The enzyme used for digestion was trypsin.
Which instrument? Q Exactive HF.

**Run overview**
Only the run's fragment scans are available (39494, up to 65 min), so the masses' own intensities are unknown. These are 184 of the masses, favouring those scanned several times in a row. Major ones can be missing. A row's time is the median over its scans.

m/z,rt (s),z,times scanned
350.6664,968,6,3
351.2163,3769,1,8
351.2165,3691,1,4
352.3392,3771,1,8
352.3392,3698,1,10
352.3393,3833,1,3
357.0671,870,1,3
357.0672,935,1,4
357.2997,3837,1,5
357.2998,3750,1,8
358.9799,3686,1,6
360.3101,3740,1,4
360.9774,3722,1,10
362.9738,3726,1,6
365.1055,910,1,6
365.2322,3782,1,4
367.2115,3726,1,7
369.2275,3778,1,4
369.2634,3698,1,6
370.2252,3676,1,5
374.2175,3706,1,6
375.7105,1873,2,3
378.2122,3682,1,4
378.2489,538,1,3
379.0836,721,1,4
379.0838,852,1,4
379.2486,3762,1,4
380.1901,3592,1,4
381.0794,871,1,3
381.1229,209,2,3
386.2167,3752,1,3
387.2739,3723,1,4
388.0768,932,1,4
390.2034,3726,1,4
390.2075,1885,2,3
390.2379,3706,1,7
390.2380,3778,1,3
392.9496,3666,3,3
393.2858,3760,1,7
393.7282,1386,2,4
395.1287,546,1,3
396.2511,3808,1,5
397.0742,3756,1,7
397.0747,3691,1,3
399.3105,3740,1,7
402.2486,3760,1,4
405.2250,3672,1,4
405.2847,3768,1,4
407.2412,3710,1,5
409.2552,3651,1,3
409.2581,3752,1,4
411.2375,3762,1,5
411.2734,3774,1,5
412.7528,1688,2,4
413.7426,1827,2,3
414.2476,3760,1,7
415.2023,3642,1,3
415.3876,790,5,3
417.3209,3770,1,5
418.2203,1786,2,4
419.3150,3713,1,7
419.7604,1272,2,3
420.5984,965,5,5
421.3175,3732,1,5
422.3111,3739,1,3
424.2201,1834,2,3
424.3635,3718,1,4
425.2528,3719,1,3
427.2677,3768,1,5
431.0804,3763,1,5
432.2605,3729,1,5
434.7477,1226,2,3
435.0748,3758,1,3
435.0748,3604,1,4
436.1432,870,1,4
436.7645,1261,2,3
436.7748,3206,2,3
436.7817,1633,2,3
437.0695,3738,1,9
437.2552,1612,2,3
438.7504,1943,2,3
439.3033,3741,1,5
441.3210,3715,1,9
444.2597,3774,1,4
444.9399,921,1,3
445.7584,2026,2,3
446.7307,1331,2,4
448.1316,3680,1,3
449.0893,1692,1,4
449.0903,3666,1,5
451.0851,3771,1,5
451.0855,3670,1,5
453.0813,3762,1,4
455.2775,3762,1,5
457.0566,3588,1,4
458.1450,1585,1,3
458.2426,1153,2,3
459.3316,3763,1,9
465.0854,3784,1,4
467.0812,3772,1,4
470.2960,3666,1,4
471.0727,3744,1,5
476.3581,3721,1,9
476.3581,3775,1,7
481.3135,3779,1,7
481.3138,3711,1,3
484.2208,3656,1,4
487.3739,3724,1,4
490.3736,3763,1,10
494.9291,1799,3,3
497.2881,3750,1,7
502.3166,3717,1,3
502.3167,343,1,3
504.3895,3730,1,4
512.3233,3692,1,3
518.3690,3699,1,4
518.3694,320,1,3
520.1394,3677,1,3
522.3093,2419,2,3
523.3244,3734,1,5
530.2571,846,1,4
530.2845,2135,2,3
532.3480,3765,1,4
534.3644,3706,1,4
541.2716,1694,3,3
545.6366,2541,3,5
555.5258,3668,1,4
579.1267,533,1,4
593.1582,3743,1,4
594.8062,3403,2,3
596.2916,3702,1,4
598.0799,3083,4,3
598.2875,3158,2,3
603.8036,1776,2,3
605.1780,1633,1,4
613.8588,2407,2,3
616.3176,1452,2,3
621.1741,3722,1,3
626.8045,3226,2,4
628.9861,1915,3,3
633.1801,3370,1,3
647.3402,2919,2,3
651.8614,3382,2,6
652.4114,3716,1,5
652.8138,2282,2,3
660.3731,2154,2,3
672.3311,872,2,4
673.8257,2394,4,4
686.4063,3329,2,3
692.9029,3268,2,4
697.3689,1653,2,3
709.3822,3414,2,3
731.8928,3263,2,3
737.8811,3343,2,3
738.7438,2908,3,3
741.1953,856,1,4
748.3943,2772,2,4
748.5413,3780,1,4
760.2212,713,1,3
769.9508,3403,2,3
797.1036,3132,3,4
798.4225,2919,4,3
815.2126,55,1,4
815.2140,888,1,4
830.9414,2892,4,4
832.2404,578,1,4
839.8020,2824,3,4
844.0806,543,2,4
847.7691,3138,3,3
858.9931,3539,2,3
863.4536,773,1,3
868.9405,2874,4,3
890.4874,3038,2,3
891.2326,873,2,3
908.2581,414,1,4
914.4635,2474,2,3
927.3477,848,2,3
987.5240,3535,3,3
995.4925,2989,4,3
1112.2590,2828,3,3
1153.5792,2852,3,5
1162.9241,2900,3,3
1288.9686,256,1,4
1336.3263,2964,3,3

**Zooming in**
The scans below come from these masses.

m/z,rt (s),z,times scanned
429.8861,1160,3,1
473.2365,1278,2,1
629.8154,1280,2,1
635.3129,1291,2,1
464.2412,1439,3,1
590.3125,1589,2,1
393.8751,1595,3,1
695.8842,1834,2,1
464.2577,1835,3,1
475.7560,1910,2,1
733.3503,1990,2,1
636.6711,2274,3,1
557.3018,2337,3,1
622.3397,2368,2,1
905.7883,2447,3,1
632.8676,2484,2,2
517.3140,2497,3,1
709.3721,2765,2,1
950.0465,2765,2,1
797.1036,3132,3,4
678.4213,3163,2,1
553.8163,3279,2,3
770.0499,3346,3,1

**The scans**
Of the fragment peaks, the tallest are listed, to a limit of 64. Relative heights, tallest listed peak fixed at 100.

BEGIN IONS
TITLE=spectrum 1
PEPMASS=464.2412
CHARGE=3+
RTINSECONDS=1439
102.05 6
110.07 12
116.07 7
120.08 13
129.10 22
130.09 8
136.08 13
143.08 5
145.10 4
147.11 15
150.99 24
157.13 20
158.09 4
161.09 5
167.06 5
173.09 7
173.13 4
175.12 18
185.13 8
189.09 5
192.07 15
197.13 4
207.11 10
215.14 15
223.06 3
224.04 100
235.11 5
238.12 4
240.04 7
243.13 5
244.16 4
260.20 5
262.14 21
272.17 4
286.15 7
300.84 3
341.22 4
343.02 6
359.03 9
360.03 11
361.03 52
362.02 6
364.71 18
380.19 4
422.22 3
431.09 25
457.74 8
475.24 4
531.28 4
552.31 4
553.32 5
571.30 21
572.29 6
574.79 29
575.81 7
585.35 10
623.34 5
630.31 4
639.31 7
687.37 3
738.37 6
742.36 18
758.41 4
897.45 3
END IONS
Marked peaks: 175.12 [y1], 272.17 [y2], 364.71 [y6^2+], 422.22 [y7^2+], 457.74 [y8^2+], 531.28 [y9^2+], 574.79 [y10^2+], 639.31 [y11^2+], 243.13 [b2], 158.09 [y1-NH3], 897.45 [y8-NH3], 630.31 [y11-H2O^2+], 215.14 [a2], 102.05 [imm(E)], 120.08 [imm(F)]
Putative peptide: LESFADAQTRPR
Confidence in the match: firm

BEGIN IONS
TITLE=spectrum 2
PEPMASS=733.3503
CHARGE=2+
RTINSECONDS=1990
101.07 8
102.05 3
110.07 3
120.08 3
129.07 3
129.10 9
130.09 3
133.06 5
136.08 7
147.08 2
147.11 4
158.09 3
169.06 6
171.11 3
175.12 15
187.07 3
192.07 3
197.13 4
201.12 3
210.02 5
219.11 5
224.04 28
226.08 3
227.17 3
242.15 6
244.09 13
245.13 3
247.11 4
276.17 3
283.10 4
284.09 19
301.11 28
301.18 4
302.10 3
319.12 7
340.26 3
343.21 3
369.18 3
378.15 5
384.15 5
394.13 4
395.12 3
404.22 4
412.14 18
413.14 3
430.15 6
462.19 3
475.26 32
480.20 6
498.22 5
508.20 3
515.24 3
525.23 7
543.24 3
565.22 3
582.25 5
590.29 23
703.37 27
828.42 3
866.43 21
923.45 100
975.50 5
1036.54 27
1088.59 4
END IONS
Marked peaks: 175.12 [y1], 276.17 [y2], 404.22 [y3], 475.26 [y4], 590.29 [y5], 703.37 [y6], 866.43 [y7], 923.45 [y8], 1036.54 [y9], 187.07 [b2], 302.10 [b3], 430.15 [b4], 543.24 [b5], 158.09 [y1-NH3], 169.06 [b2-H2O], 284.09 [b3-H2O], 412.14 [b4-H2O], 525.23 [b5-H2O], 582.25 [b6-H2O], 102.05 [a1], 515.24 [a5], 171.11 [int. LG], 242.15 [int. QL], 244.09 [int. DQ], 301.11 [int. GDQ], 101.07 [imm(Q)], 136.08 [imm(Y)]
Putative peptide: EGDQLGYIDAQTR
Confidence in the match: firm

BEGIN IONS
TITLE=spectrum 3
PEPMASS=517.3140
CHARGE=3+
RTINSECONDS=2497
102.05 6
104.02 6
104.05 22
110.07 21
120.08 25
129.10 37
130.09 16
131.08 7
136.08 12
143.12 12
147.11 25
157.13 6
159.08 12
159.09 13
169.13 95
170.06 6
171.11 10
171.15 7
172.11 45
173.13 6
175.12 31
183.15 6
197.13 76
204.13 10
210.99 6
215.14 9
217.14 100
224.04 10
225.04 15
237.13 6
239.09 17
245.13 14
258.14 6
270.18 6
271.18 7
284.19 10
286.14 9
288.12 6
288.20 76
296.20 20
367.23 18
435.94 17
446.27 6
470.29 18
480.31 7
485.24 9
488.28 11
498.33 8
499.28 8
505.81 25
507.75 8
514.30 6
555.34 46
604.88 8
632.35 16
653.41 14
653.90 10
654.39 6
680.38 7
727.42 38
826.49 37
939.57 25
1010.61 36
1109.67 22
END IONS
Marked peaks: 147.11 [y1], 204.13 [y2], 514.30 [y5], 727.42 [y7], 826.49 [y8], 939.57 [y9], 470.29 [y9^2+], 1010.61 [y10], 505.81 [y10^2+], 1109.67 [y11], 555.34 [y11^2+], 604.88 [y12^2+], 653.41 [y13^2+], 435.94 [y13^3+], 245.13 [b2], 129.10 [y1-H2O], 130.09 [y1-NH3], 217.14 [a2], 270.18 [int. VVA], 284.19 [int. VAL], 296.20 [int. PVV], 367.23 [int. PVVA], 104.05 [imm(M)]
Putative peptide: MIPVVALVGRPNVGK
Confidence in the match: firm

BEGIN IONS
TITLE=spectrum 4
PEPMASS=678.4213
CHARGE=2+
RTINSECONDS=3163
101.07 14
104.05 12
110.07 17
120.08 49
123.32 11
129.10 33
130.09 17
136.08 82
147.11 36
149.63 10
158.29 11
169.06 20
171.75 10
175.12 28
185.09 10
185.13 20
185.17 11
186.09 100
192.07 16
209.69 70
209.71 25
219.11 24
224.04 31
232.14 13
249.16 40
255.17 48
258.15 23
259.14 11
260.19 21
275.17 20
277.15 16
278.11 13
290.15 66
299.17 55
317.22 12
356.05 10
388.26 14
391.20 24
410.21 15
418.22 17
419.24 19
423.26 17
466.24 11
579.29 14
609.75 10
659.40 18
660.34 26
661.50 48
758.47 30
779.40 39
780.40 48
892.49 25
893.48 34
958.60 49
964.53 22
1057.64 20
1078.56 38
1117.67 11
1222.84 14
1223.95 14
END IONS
Marked peaks: 147.11 [y1], 260.19 [y2], 317.22 [y3], 659.40 [y7], 758.47 [y8], 958.60 [y10], 1057.64 [y11], 186.09 [b2], 299.17 [b3], 129.10 [y1-H2O], 130.09 [y1-NH3], 169.06 [b2-NH3], 101.07 [imm(Q)]
Putative peptide: GQLVTVVGAITGLK
Confidence in the match: good
Likely co-fragmented peptide: LYNALSLFAEGR (2+, m/z 677.36): 175.12 [y1], 232.14 [y2], 277.15 [b2], 391.20 [b3], 579.29 [y5], 779.40 [y7], 892.49 [y8]

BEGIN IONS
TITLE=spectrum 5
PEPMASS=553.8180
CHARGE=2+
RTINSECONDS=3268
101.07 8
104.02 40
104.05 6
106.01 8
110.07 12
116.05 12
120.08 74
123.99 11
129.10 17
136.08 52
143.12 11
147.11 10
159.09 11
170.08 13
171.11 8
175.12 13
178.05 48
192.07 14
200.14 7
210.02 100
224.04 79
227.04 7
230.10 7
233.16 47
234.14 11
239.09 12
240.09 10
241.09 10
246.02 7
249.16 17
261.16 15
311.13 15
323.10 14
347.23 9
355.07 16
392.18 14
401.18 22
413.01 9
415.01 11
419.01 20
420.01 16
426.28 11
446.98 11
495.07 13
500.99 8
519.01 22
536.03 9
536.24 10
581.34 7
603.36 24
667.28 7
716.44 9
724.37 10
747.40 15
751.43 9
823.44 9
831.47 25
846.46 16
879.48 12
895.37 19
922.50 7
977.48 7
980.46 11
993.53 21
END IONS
Marked peaks: 147.11 [y1], 234.14 [y2], 347.23 [y3], 747.40 [y6], 846.46 [y7], 993.53 [y8], 261.16 [b2], 129.10 [y1-H2O], 233.16 [a2], 401.18 [int. VDW], 120.08 [imm(F)], 159.09 [imm(W)]
Putative peptide: LFVDWVLSK
Confidence in the match: firm

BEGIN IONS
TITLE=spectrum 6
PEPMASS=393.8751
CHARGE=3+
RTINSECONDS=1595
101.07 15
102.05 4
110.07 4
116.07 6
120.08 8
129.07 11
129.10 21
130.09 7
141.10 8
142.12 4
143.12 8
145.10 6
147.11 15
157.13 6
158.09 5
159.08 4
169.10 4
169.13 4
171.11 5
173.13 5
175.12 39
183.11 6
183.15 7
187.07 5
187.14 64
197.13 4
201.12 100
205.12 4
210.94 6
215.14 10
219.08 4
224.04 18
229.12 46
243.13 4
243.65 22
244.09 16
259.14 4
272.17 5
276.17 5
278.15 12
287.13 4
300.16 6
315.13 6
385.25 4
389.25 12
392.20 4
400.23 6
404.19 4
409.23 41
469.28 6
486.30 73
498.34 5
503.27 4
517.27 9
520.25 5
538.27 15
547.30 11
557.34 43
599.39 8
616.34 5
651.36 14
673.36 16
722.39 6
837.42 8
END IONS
Marked peaks: 175.12 [y1], 409.23 [y3], 205.12 [y3^2+], 538.27 [y4], 651.36 [y5], 722.39 [y6], 837.42 [y7], 215.14 [b2], 158.09 [y1-NH3], 392.20 [y3-NH3], 197.13 [b2-H2O], 187.14 [a2], 244.09 [int. GAD], 300.16 [int. DAL], 315.13 [int. GADA], 102.05 [imm(E)], 110.07 [imm(H)]
Putative peptide: TLGADALEPHR
Confidence in the match: firm

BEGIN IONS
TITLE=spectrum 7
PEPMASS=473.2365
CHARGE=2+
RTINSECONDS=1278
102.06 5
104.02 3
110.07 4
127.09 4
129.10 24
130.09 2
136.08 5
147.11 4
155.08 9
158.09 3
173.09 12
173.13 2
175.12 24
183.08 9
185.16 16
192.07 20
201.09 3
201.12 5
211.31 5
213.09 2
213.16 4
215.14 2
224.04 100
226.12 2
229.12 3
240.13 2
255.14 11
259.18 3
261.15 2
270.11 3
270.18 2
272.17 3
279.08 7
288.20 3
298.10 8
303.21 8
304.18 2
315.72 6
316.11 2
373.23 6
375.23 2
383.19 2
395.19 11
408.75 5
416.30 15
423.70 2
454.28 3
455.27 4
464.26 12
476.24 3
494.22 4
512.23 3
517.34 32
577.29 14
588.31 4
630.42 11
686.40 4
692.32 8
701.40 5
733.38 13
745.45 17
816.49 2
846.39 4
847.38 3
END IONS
Marked peaks: 175.12 [y1], 375.23 [y3], 577.29 [y5], 692.32 [y6], 395.19 [y7^2+], 846.39 [y8], 423.70 [y8^2+], 158.09 [y1-NH3], 129.10 [a2]
Putative peptide: VGPDSDLSR
Confidence in the match: good

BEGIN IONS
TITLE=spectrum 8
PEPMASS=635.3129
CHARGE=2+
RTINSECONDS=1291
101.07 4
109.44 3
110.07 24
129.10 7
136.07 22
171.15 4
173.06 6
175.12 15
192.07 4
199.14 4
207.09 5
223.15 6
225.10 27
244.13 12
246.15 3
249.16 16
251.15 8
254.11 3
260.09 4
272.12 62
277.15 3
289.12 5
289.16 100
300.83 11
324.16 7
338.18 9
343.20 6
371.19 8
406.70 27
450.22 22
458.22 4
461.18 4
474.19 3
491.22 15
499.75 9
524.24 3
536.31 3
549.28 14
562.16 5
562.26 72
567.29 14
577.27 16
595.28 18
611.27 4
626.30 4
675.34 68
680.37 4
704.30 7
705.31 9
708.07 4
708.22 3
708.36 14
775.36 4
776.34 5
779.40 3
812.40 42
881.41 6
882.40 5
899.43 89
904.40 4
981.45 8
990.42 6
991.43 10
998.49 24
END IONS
Marked peaks: 175.12 [y1], 289.16 [y2], 491.22 [y4], 562.26 [y5], 675.34 [y6], 812.40 [y7], 406.70 [y7^2+], 899.43 [y8], 450.22 [y8^2+], 998.49 [y9], 499.75 [y9^2+], 549.28 [y10^2+], 173.06 [b2], 272.12 [b3], 371.19 [b4], 458.22 [b5], 595.28 [b6], 708.36 [b7], 779.40 [b8], 474.19 [y4-NH3], 881.41 [y8-H2O], 882.40 [y8-NH3], 254.11 [b3-H2O], 577.27 [b6-H2O], 244.13 [a3], 343.20 [a4], 567.29 [a6], 680.37 [a7], 626.30 [precursor-H2O^2+], 171.15 [int. VV-CO], 199.14 [int. VV], 207.09 [int. SH-H2O], 223.15 [int. HI-CO], 225.10 [int. SH], 251.15 [int. HI], 324.16 [int. VSH], 338.18 [int. SHI], 110.07 [imm(H)]
Putative peptide: GDVVSHIASDNR
Confidence in the match: firm

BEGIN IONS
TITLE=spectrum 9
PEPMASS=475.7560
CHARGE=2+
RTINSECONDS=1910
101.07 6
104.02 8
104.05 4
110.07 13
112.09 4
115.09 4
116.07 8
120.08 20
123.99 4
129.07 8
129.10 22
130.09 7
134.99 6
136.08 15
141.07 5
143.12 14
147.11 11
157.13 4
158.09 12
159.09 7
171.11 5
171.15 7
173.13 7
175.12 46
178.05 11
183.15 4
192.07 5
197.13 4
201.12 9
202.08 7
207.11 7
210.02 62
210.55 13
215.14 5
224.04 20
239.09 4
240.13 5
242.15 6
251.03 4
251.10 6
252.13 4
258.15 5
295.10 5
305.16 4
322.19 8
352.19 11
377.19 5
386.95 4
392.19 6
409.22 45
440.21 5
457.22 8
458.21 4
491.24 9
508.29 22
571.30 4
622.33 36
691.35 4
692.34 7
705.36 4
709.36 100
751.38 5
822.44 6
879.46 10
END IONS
Marked peaks: 175.12 [y1], 322.19 [y2], 409.22 [y3], 508.29 [y4], 622.33 [y5], 709.36 [y6], 822.44 [y7], 879.46 [y8], 129.07 [b2], 242.15 [b3], 158.09 [y1-NH3], 305.16 [y2-NH3], 392.19 [y3-NH3], 691.35 [y6-H2O], 692.34 [y6-NH3], 101.07 [a2], 143.12 [int. GL-CO], 171.11 [int. GL], 173.13 [int. LS-CO], 201.12 [int. LS], 202.08 [int. SN], 240.13 [int. GLS-H2O], 258.15 [int. GLS], 112.09 [imm(R-NH3)], 120.08 [imm(F)]
Putative peptide: AGLSNVSFR
Confidence in the match: firm

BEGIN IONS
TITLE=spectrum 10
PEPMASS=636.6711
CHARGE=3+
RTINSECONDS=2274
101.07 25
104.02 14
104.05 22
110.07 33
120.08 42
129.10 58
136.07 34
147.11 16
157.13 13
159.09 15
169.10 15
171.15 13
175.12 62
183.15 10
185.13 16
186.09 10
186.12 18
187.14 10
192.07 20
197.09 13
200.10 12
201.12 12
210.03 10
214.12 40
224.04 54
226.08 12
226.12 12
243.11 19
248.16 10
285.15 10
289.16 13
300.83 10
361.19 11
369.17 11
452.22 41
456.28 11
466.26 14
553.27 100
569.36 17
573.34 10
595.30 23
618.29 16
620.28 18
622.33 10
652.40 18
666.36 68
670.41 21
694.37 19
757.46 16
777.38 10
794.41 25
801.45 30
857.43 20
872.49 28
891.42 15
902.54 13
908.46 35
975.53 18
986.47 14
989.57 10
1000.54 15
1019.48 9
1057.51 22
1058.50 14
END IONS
Marked peaks: 175.12 [y1], 289.16 [y2], 452.22 [y3], 553.27 [y4], 666.36 [y5], 794.41 [y6], 908.46 [y7], 456.28 [b4], 569.36 [b5], 670.41 [b6], 801.45 [b7], 872.49 [b8], 1000.54 [b9], 777.38 [y6-NH3], 891.42 [y7-NH3], 1019.48 [y8-NH3], 652.40 [b6-H2O], 200.10 [int. AQ], 243.11 [int. QN], 101.07 [imm(Q)], 104.05 [imm(M)], 136.07 [imm(Y)]
Putative peptide: KLVDITMAQNQLTYNR
Confidence in the match: firm
Likely co-fragmented peptide: VNAEYVEAFTK (2+, m/z 635.82): 147.11 [y1], 214.12 [b2], 248.16 [y2], 285.15 [b3], 466.26 [y4], 595.30 [y5], 694.37 [y6]

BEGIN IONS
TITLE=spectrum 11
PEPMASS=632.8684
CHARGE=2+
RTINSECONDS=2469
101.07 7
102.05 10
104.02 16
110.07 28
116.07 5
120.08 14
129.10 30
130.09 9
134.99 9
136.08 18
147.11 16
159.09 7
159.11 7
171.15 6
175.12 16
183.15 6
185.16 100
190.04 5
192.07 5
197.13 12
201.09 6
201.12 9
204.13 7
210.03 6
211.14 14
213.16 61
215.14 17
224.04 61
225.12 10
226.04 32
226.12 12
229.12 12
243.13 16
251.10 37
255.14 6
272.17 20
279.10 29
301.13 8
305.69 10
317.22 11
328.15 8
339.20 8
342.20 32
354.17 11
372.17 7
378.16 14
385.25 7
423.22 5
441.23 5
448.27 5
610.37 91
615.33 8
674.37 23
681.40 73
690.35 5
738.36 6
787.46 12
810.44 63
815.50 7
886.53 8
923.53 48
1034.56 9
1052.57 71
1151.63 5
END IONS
Marked peaks: 175.12 [y1], 272.17 [y2], 385.25 [y3], 610.37 [y5], 305.69 [y5^2+], 681.40 [y6], 810.44 [y7], 923.53 [y8], 1052.57 [y9], 1151.63 [y10], 213.16 [b2], 342.20 [b3], 255.14 [y2-NH3], 1034.56 [y9-H2O], 185.16 [a2], 183.15 [int. LP-CO], 201.09 [int. EA], 201.12 [int. VE-CO], 211.14 [int. LP], 215.14 [int. EL-CO], 225.12 [int. EL-H2O], 226.12 [int. PQ], 229.12 [int. VE], 243.13 [int. EL], 339.20 [int. PQL], 354.17 [int. ELE-H2O], 372.17 [int. ELE], 101.07 [imm(Q)], 102.05 [imm(E)]
Putative peptide: LVELEAPQLPR
Confidence in the match: firm

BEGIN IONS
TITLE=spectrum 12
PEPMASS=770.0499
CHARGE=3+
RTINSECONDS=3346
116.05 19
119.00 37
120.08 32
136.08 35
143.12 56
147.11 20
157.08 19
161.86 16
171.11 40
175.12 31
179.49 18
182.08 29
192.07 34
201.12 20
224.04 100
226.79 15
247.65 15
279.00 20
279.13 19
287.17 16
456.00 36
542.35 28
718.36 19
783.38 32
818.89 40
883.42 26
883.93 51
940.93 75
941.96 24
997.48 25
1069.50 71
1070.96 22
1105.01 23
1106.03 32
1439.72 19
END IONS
Marked peaks: 175.12 [y1], 783.38 [y13^2+], 818.89 [y14^2+], 883.42 [y15^2+], 940.93 [y16^2+], 997.48 [y17^2+], 1069.50 [y19^2+], 1105.01 [y20^2+], 171.11 [b2], 143.12 [a2], 201.12 [int. SL], 120.08 [imm(F)], 883.93 [y15^2+ isotope]
Putative peptide: VAGSLDEAMAALNEDREFLTR
Confidence in the match: good

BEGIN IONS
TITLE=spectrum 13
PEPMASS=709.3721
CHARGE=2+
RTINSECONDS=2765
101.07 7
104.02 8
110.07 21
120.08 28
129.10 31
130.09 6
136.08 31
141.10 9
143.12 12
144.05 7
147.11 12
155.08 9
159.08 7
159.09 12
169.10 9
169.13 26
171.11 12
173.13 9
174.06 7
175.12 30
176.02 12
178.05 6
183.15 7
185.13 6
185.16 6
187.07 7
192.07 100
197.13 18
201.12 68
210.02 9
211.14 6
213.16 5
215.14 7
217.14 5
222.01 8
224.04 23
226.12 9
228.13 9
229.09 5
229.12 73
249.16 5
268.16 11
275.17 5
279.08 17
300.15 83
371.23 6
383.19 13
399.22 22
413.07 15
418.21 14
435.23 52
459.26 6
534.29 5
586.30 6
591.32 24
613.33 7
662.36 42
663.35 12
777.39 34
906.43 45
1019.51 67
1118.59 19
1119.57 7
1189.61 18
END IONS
Marked peaks: 175.12 [y1], 435.23 [y3], 591.32 [y5], 662.36 [y6], 777.39 [y7], 906.43 [y8], 1019.51 [y9], 1118.59 [y10], 1189.61 [y11], 229.12 [b2], 300.15 [b3], 399.22 [b4], 418.21 [y3-NH3], 201.12 [a2], 371.23 [a4], 143.12 [int. AV-CO], 159.08 [int. DA-CO], 169.13 [int. VP-CO], 171.11 [int. AV], 185.13 [int. IA], 185.16 [int. VL-CO], 187.07 [int. DA], 197.13 [int. VP], 213.16 [int. VL], 228.13 [int. AGV], 136.08 [imm(Y)]
Putative peptide: DIAVLEDAGVPYR
Confidence in the match: firm

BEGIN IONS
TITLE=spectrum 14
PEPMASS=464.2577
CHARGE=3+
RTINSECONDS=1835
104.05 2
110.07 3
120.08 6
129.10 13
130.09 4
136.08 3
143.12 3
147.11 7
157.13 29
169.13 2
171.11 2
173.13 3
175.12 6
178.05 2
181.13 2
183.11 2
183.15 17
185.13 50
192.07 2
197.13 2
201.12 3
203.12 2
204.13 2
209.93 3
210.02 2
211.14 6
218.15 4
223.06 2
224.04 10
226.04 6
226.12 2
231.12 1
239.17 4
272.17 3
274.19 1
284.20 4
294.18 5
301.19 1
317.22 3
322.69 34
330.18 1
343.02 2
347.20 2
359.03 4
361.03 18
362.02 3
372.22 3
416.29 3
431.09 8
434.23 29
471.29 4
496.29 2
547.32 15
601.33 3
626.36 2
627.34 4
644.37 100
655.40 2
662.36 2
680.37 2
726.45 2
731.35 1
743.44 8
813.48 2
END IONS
Marked peaks: 147.11 [y1], 218.15 [y2], 317.22 [y3], 416.29 [y4], 547.32 [y5], 731.35 [b7], 129.10 [y1-H2O], 130.09 [y1-NH3], 201.12 [a2], 104.05 [imm(M)]
Putative peptide: LDKDTTGLMVVAK
Confidence in the match: good

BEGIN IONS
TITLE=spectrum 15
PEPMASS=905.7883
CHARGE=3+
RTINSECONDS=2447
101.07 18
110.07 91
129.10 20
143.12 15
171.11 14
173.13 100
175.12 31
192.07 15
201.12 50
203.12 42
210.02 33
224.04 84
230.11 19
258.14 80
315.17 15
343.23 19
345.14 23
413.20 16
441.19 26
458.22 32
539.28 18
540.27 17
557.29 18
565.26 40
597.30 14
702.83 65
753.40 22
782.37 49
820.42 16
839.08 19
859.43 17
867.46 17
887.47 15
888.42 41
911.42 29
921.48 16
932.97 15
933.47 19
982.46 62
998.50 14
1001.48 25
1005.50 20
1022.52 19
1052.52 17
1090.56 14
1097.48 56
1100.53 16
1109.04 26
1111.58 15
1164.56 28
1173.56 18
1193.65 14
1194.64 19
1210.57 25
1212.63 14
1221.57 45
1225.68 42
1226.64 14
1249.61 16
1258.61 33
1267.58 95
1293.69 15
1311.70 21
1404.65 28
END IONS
Marked peaks: 175.12 [y1], 597.30 [y5], 782.37 [y7], 911.42 [y8], 982.46 [y9], 1097.48 [y10], 1210.57 [y11], 1267.58 [y12], 1404.65 [y13], 702.83 [y13^2+], 859.43 [y16^2+], 932.97 [y17^2+], 1001.48 [y18^2+], 1109.04 [y20^2+], 839.08 [y23^3+], 201.12 [b2], 258.14 [b3], 998.50 [b9], 1111.58 [b10], 1212.63 [b11], 1311.70 [b12], 753.40 [b14^2+], 867.46 [b16^2+], 1100.53 [y20-NH3^2+], 1164.56 [y21-NH3^2+], 1249.61 [y23-NH3^2+], 1194.64 [b11-H2O], 1293.69 [b12-H2O], 173.13 [a2], 143.12 [int. LG-CO], 171.11 [int. LG], 101.07 [imm(Q)], 110.07 [imm(H)], 933.47 [y17^2+ isotope]
Putative peptide: SLGLQNTHFLTVHGLDAEGQYSTAR
Confidence in the match: firm

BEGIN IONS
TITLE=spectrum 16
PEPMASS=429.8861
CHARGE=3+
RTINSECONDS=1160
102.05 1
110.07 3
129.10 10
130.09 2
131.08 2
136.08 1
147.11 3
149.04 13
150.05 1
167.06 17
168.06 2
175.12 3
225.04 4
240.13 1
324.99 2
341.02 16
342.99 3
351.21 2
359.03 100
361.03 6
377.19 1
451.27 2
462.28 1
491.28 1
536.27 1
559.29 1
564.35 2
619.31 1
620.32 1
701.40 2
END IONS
Marked peaks: 175.12 [y1], 451.27 [y3], 564.35 [y4], 701.40 [y5], 351.21 [y5^2+], 110.07 [imm(H)], 136.08 [imm(Y)]
Putative peptide: NDNDKHIYLR
Confidence in the match: good

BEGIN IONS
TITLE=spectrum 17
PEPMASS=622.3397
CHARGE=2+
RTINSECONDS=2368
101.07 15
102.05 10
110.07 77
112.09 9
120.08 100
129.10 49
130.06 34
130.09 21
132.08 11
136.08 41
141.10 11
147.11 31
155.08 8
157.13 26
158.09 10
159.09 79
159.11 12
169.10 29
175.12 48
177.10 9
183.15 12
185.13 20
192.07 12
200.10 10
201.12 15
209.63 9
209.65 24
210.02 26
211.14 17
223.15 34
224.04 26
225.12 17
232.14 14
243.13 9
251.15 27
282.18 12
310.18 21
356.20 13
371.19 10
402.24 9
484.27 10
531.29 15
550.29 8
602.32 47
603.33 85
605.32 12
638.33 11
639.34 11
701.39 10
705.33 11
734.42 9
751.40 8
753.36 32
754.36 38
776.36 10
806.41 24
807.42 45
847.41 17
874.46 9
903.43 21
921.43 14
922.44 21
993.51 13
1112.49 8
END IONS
Marked peaks: 147.11 [y1], 310.18 [y2], 993.51 [y9], 251.15 [b2], 550.29 [b5], 734.42 [b7], 129.10 [y1-H2O], 130.09 [y1-NH3], 605.32 [y5-H2O], 603.33 [b6-H2O], 223.15 [a2], 371.19 [int. DLAA], 102.05 [imm(E)], 110.07 [imm(H)], 136.08 [imm(Y)]
Putative peptide: HLDLAAIAEYK
Confidence in the match: firm

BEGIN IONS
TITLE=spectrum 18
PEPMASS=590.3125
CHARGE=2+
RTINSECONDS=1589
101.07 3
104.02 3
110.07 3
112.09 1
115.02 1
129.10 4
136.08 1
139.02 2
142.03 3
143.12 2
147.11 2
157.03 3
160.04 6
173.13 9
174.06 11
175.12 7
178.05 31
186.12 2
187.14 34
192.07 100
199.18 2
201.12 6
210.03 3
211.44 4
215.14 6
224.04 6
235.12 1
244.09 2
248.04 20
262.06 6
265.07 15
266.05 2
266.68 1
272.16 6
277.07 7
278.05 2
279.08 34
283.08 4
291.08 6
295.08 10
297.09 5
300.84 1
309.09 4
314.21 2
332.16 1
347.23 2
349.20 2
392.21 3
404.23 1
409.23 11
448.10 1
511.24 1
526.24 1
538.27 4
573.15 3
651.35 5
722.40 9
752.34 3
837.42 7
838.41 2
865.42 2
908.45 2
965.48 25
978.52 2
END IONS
Same neutral mass as scan 6, in a different charge state and at about the same time. Recurring here: that scan's b2, y1, y3, y4, y5, y6 and y7.
Marked peaks: 175.12 [y1], 409.23 [y3], 538.27 [y4], 651.35 [y5], 722.40 [y6], 837.42 [y7], 908.45 [y8], 965.48 [y9], 215.14 [b2], 272.16 [b3], 392.21 [y3-NH3], 511.24 [b6-H2O], 187.14 [a2], 244.09 [int. GAD], 110.07 [imm(H)], 112.09 [imm(R-NH3)]
Putative peptide: TLGADALEPHR
Confidence in the match: good

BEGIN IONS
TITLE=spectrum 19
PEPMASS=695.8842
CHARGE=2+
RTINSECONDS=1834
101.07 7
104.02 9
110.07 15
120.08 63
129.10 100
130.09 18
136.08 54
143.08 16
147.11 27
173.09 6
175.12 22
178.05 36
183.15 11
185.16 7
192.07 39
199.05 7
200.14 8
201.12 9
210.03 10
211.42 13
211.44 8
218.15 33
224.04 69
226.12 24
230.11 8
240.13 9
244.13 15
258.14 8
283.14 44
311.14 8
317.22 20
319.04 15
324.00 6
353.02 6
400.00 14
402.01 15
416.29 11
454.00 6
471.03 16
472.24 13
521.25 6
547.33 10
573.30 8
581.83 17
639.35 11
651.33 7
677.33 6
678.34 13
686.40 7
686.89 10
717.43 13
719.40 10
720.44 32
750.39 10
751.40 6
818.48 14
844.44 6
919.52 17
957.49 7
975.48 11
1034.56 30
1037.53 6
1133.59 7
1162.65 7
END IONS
Same neutral mass as scan 14, in a different charge state and at about the same time. The peaks in common include scan 14's y1, y2, y3, y4 and y5.
Marked peaks: 147.11 [y1], 218.15 [y2], 317.22 [y3], 416.29 [y4], 547.33 [y5], 717.43 [y7], 818.48 [y8], 919.52 [y9], 1034.56 [y10], 1162.65 [y11], 581.83 [y11^2+], 639.35 [y12^2+], 472.24 [b4], 844.44 [b8], 975.48 [b9], 129.10 [y1-H2O], 130.09 [y1-NH3], 200.14 [y2-H2O], 957.49 [b9-H2O], 201.12 [a2], 686.89 [precursor-H2O^2+]
Putative peptide: LDKDTTGLMVVAK
Confidence in the match: firm

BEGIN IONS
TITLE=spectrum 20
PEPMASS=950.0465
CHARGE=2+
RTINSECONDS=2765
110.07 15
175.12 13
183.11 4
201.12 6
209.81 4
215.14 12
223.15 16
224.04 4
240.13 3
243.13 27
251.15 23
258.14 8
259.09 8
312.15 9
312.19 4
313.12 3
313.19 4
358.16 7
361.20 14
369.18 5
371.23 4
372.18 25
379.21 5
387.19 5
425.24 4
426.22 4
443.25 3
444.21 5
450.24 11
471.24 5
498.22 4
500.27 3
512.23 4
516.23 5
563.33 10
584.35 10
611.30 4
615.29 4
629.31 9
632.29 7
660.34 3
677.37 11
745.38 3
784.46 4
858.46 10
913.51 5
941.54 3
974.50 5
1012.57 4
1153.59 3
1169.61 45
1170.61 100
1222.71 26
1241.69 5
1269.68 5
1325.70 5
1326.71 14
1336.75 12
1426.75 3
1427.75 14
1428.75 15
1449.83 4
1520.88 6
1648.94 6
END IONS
Marked peaks: 175.12 [y1], 584.35 [y5], 784.46 [y7], 913.51 [y8], 1012.57 [y9], 1222.71 [y11], 1336.75 [y12], 1449.83 [y13], 1520.88 [y14], 1648.94 [y15], 251.15 [b2], 379.21 [b3], 450.24 [b4], 563.33 [b5], 677.37 [b6], 361.20 [b3-H2O], 660.34 [b6-NH3], 223.15 [a2], 941.54 [precursor-NH3^2+], 110.07 [imm(H)]
Putative peptide: HLQALNPLVESIPLAQR
Confidence in the match: firm

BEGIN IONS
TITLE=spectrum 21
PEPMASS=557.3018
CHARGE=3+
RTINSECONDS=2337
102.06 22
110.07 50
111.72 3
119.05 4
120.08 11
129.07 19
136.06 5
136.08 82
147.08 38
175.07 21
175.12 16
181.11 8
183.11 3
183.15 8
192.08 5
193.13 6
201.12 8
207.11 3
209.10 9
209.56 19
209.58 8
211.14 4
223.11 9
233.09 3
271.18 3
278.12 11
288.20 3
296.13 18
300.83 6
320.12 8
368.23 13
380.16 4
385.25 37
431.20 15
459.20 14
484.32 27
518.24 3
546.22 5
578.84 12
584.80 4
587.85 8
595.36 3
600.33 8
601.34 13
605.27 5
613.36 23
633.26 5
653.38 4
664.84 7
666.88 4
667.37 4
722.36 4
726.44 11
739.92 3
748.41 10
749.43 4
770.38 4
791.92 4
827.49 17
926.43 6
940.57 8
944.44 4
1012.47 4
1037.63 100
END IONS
Marked peaks: 175.12 [y1], 288.20 [y2], 385.25 [y3], 193.13 [y3^2+], 484.32 [y4], 613.36 [y5], 726.44 [y6], 827.49 [y7], 940.57 [y8], 1037.63 [y9], 587.85 [y10^2+], 666.88 [y12^2+], 748.41 [y13^2+], 791.92 [y14^2+], 175.07 [b2], 633.26 [b6], 944.44 [b9], 271.18 [y2-NH3], 368.23 [y3-NH3], 595.36 [y5-H2O], 578.84 [y10-H2O^2+], 320.12 [b3-H2O], 926.43 [b9-H2O], 147.08 [a2], 605.27 [a6], 181.11 [int. AH-CO], 183.15 [int. PL-CO], 209.10 [int. AH], 211.14 [int. PL], 278.12 [int. SAH-H2O], 296.13 [int. SAH], 459.20 [int. YSAH], 653.38 [int. PLTLEV], 102.06 [imm(E)], 110.07 [imm(H)], 136.08 [imm(Y)]
Putative peptide: SSYSAHPLTLEVPIR
Confidence in the match: firm

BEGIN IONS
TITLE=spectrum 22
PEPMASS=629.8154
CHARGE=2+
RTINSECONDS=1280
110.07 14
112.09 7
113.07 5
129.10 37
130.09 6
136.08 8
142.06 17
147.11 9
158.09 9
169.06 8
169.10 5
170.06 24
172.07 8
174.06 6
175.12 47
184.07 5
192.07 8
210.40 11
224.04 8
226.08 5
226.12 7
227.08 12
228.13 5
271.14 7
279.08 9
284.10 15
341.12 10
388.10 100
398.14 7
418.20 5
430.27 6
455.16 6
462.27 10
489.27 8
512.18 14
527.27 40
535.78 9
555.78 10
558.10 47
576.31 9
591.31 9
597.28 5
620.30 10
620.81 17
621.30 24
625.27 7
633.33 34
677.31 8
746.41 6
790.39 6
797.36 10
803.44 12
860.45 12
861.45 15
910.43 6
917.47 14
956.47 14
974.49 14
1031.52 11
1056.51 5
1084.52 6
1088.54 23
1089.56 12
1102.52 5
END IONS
Marked peaks: none
Putative peptide: unidentified

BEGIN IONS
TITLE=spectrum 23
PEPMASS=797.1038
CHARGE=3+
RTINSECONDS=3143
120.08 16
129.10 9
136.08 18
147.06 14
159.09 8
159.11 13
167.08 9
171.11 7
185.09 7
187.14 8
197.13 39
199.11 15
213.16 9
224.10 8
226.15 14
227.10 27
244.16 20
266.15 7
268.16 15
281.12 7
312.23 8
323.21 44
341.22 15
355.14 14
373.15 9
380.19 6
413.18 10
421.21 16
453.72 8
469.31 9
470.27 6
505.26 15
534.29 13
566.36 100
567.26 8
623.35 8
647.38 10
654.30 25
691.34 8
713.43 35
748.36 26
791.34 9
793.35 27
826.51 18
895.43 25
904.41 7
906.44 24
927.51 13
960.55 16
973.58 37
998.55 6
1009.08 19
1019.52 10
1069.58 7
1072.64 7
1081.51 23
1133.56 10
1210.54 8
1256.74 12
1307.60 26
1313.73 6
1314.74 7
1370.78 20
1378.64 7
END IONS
Marked peaks: 244.16 [y2], 469.31 [y4], 566.36 [y5], 713.43 [y6], 826.51 [y7], 973.58 [y8], 1256.74 [y11], 1370.78 [y13], 960.55 [y18^2+], 1009.08 [y19^2+], 199.11 [b2], 373.15 [b3], 567.26 [b5], 793.35 [b7], 906.44 [b8], 1019.52 [b9], 1133.56 [b11], 129.10 [y1-H2O], 226.15 [y2-H2O], 355.14 [b3-H2O], 171.11 [a2], 167.08 [int. PS-H2O], 185.09 [int. PS], 227.10 [int. PE], 323.21 [int. PPK], 341.22 [int. LLGG], 421.21 [int. PPPE], 470.27 [int. FPPK], 534.29 [int. PPPEL], 647.38 [int. PPPELL], 120.08 [imm(F)]
Putative peptide: PTC[+71.0371]PPPELLGGPSVFIFPPKPK
Confidence in the match: good

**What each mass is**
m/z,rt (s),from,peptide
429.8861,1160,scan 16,NDNDKHIYLR
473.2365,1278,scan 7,VGPDSDLSR
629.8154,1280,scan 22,unlabelled
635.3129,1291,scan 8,GDVVSHIASDNR
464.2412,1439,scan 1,LESFADAQTRPR
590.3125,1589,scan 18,TLGADALEPHR
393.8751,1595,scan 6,TLGADALEPHR
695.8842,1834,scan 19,LDKDTTGLMVVAK
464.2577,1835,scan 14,LDKDTTGLMVVAK
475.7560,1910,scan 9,AGLSNVSFR
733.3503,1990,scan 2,EGDQLGYIDAQTR
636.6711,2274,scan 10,KLVDITMAQNQLTYNR
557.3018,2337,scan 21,SSYSAHPLTLEVPIR
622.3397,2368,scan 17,HLDLAAIAEYK
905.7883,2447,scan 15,SLGLQNTHFLTVHGLDAEGQYSTAR
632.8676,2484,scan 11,LVELEAPQLPR
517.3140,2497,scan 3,MIPVVALVGRPNVGK
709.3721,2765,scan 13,DIAVLEDAGVPYR
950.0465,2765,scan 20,HLQALNPLVESIPLAQR
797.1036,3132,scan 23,PTC[+71.0371]PPPELLGGPSVFIFPPKPK
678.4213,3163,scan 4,GQLVTVVGAITGLK
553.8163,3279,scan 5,LFVDWVLSK
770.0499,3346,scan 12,VAGSLDEAMAALNEDREFLTR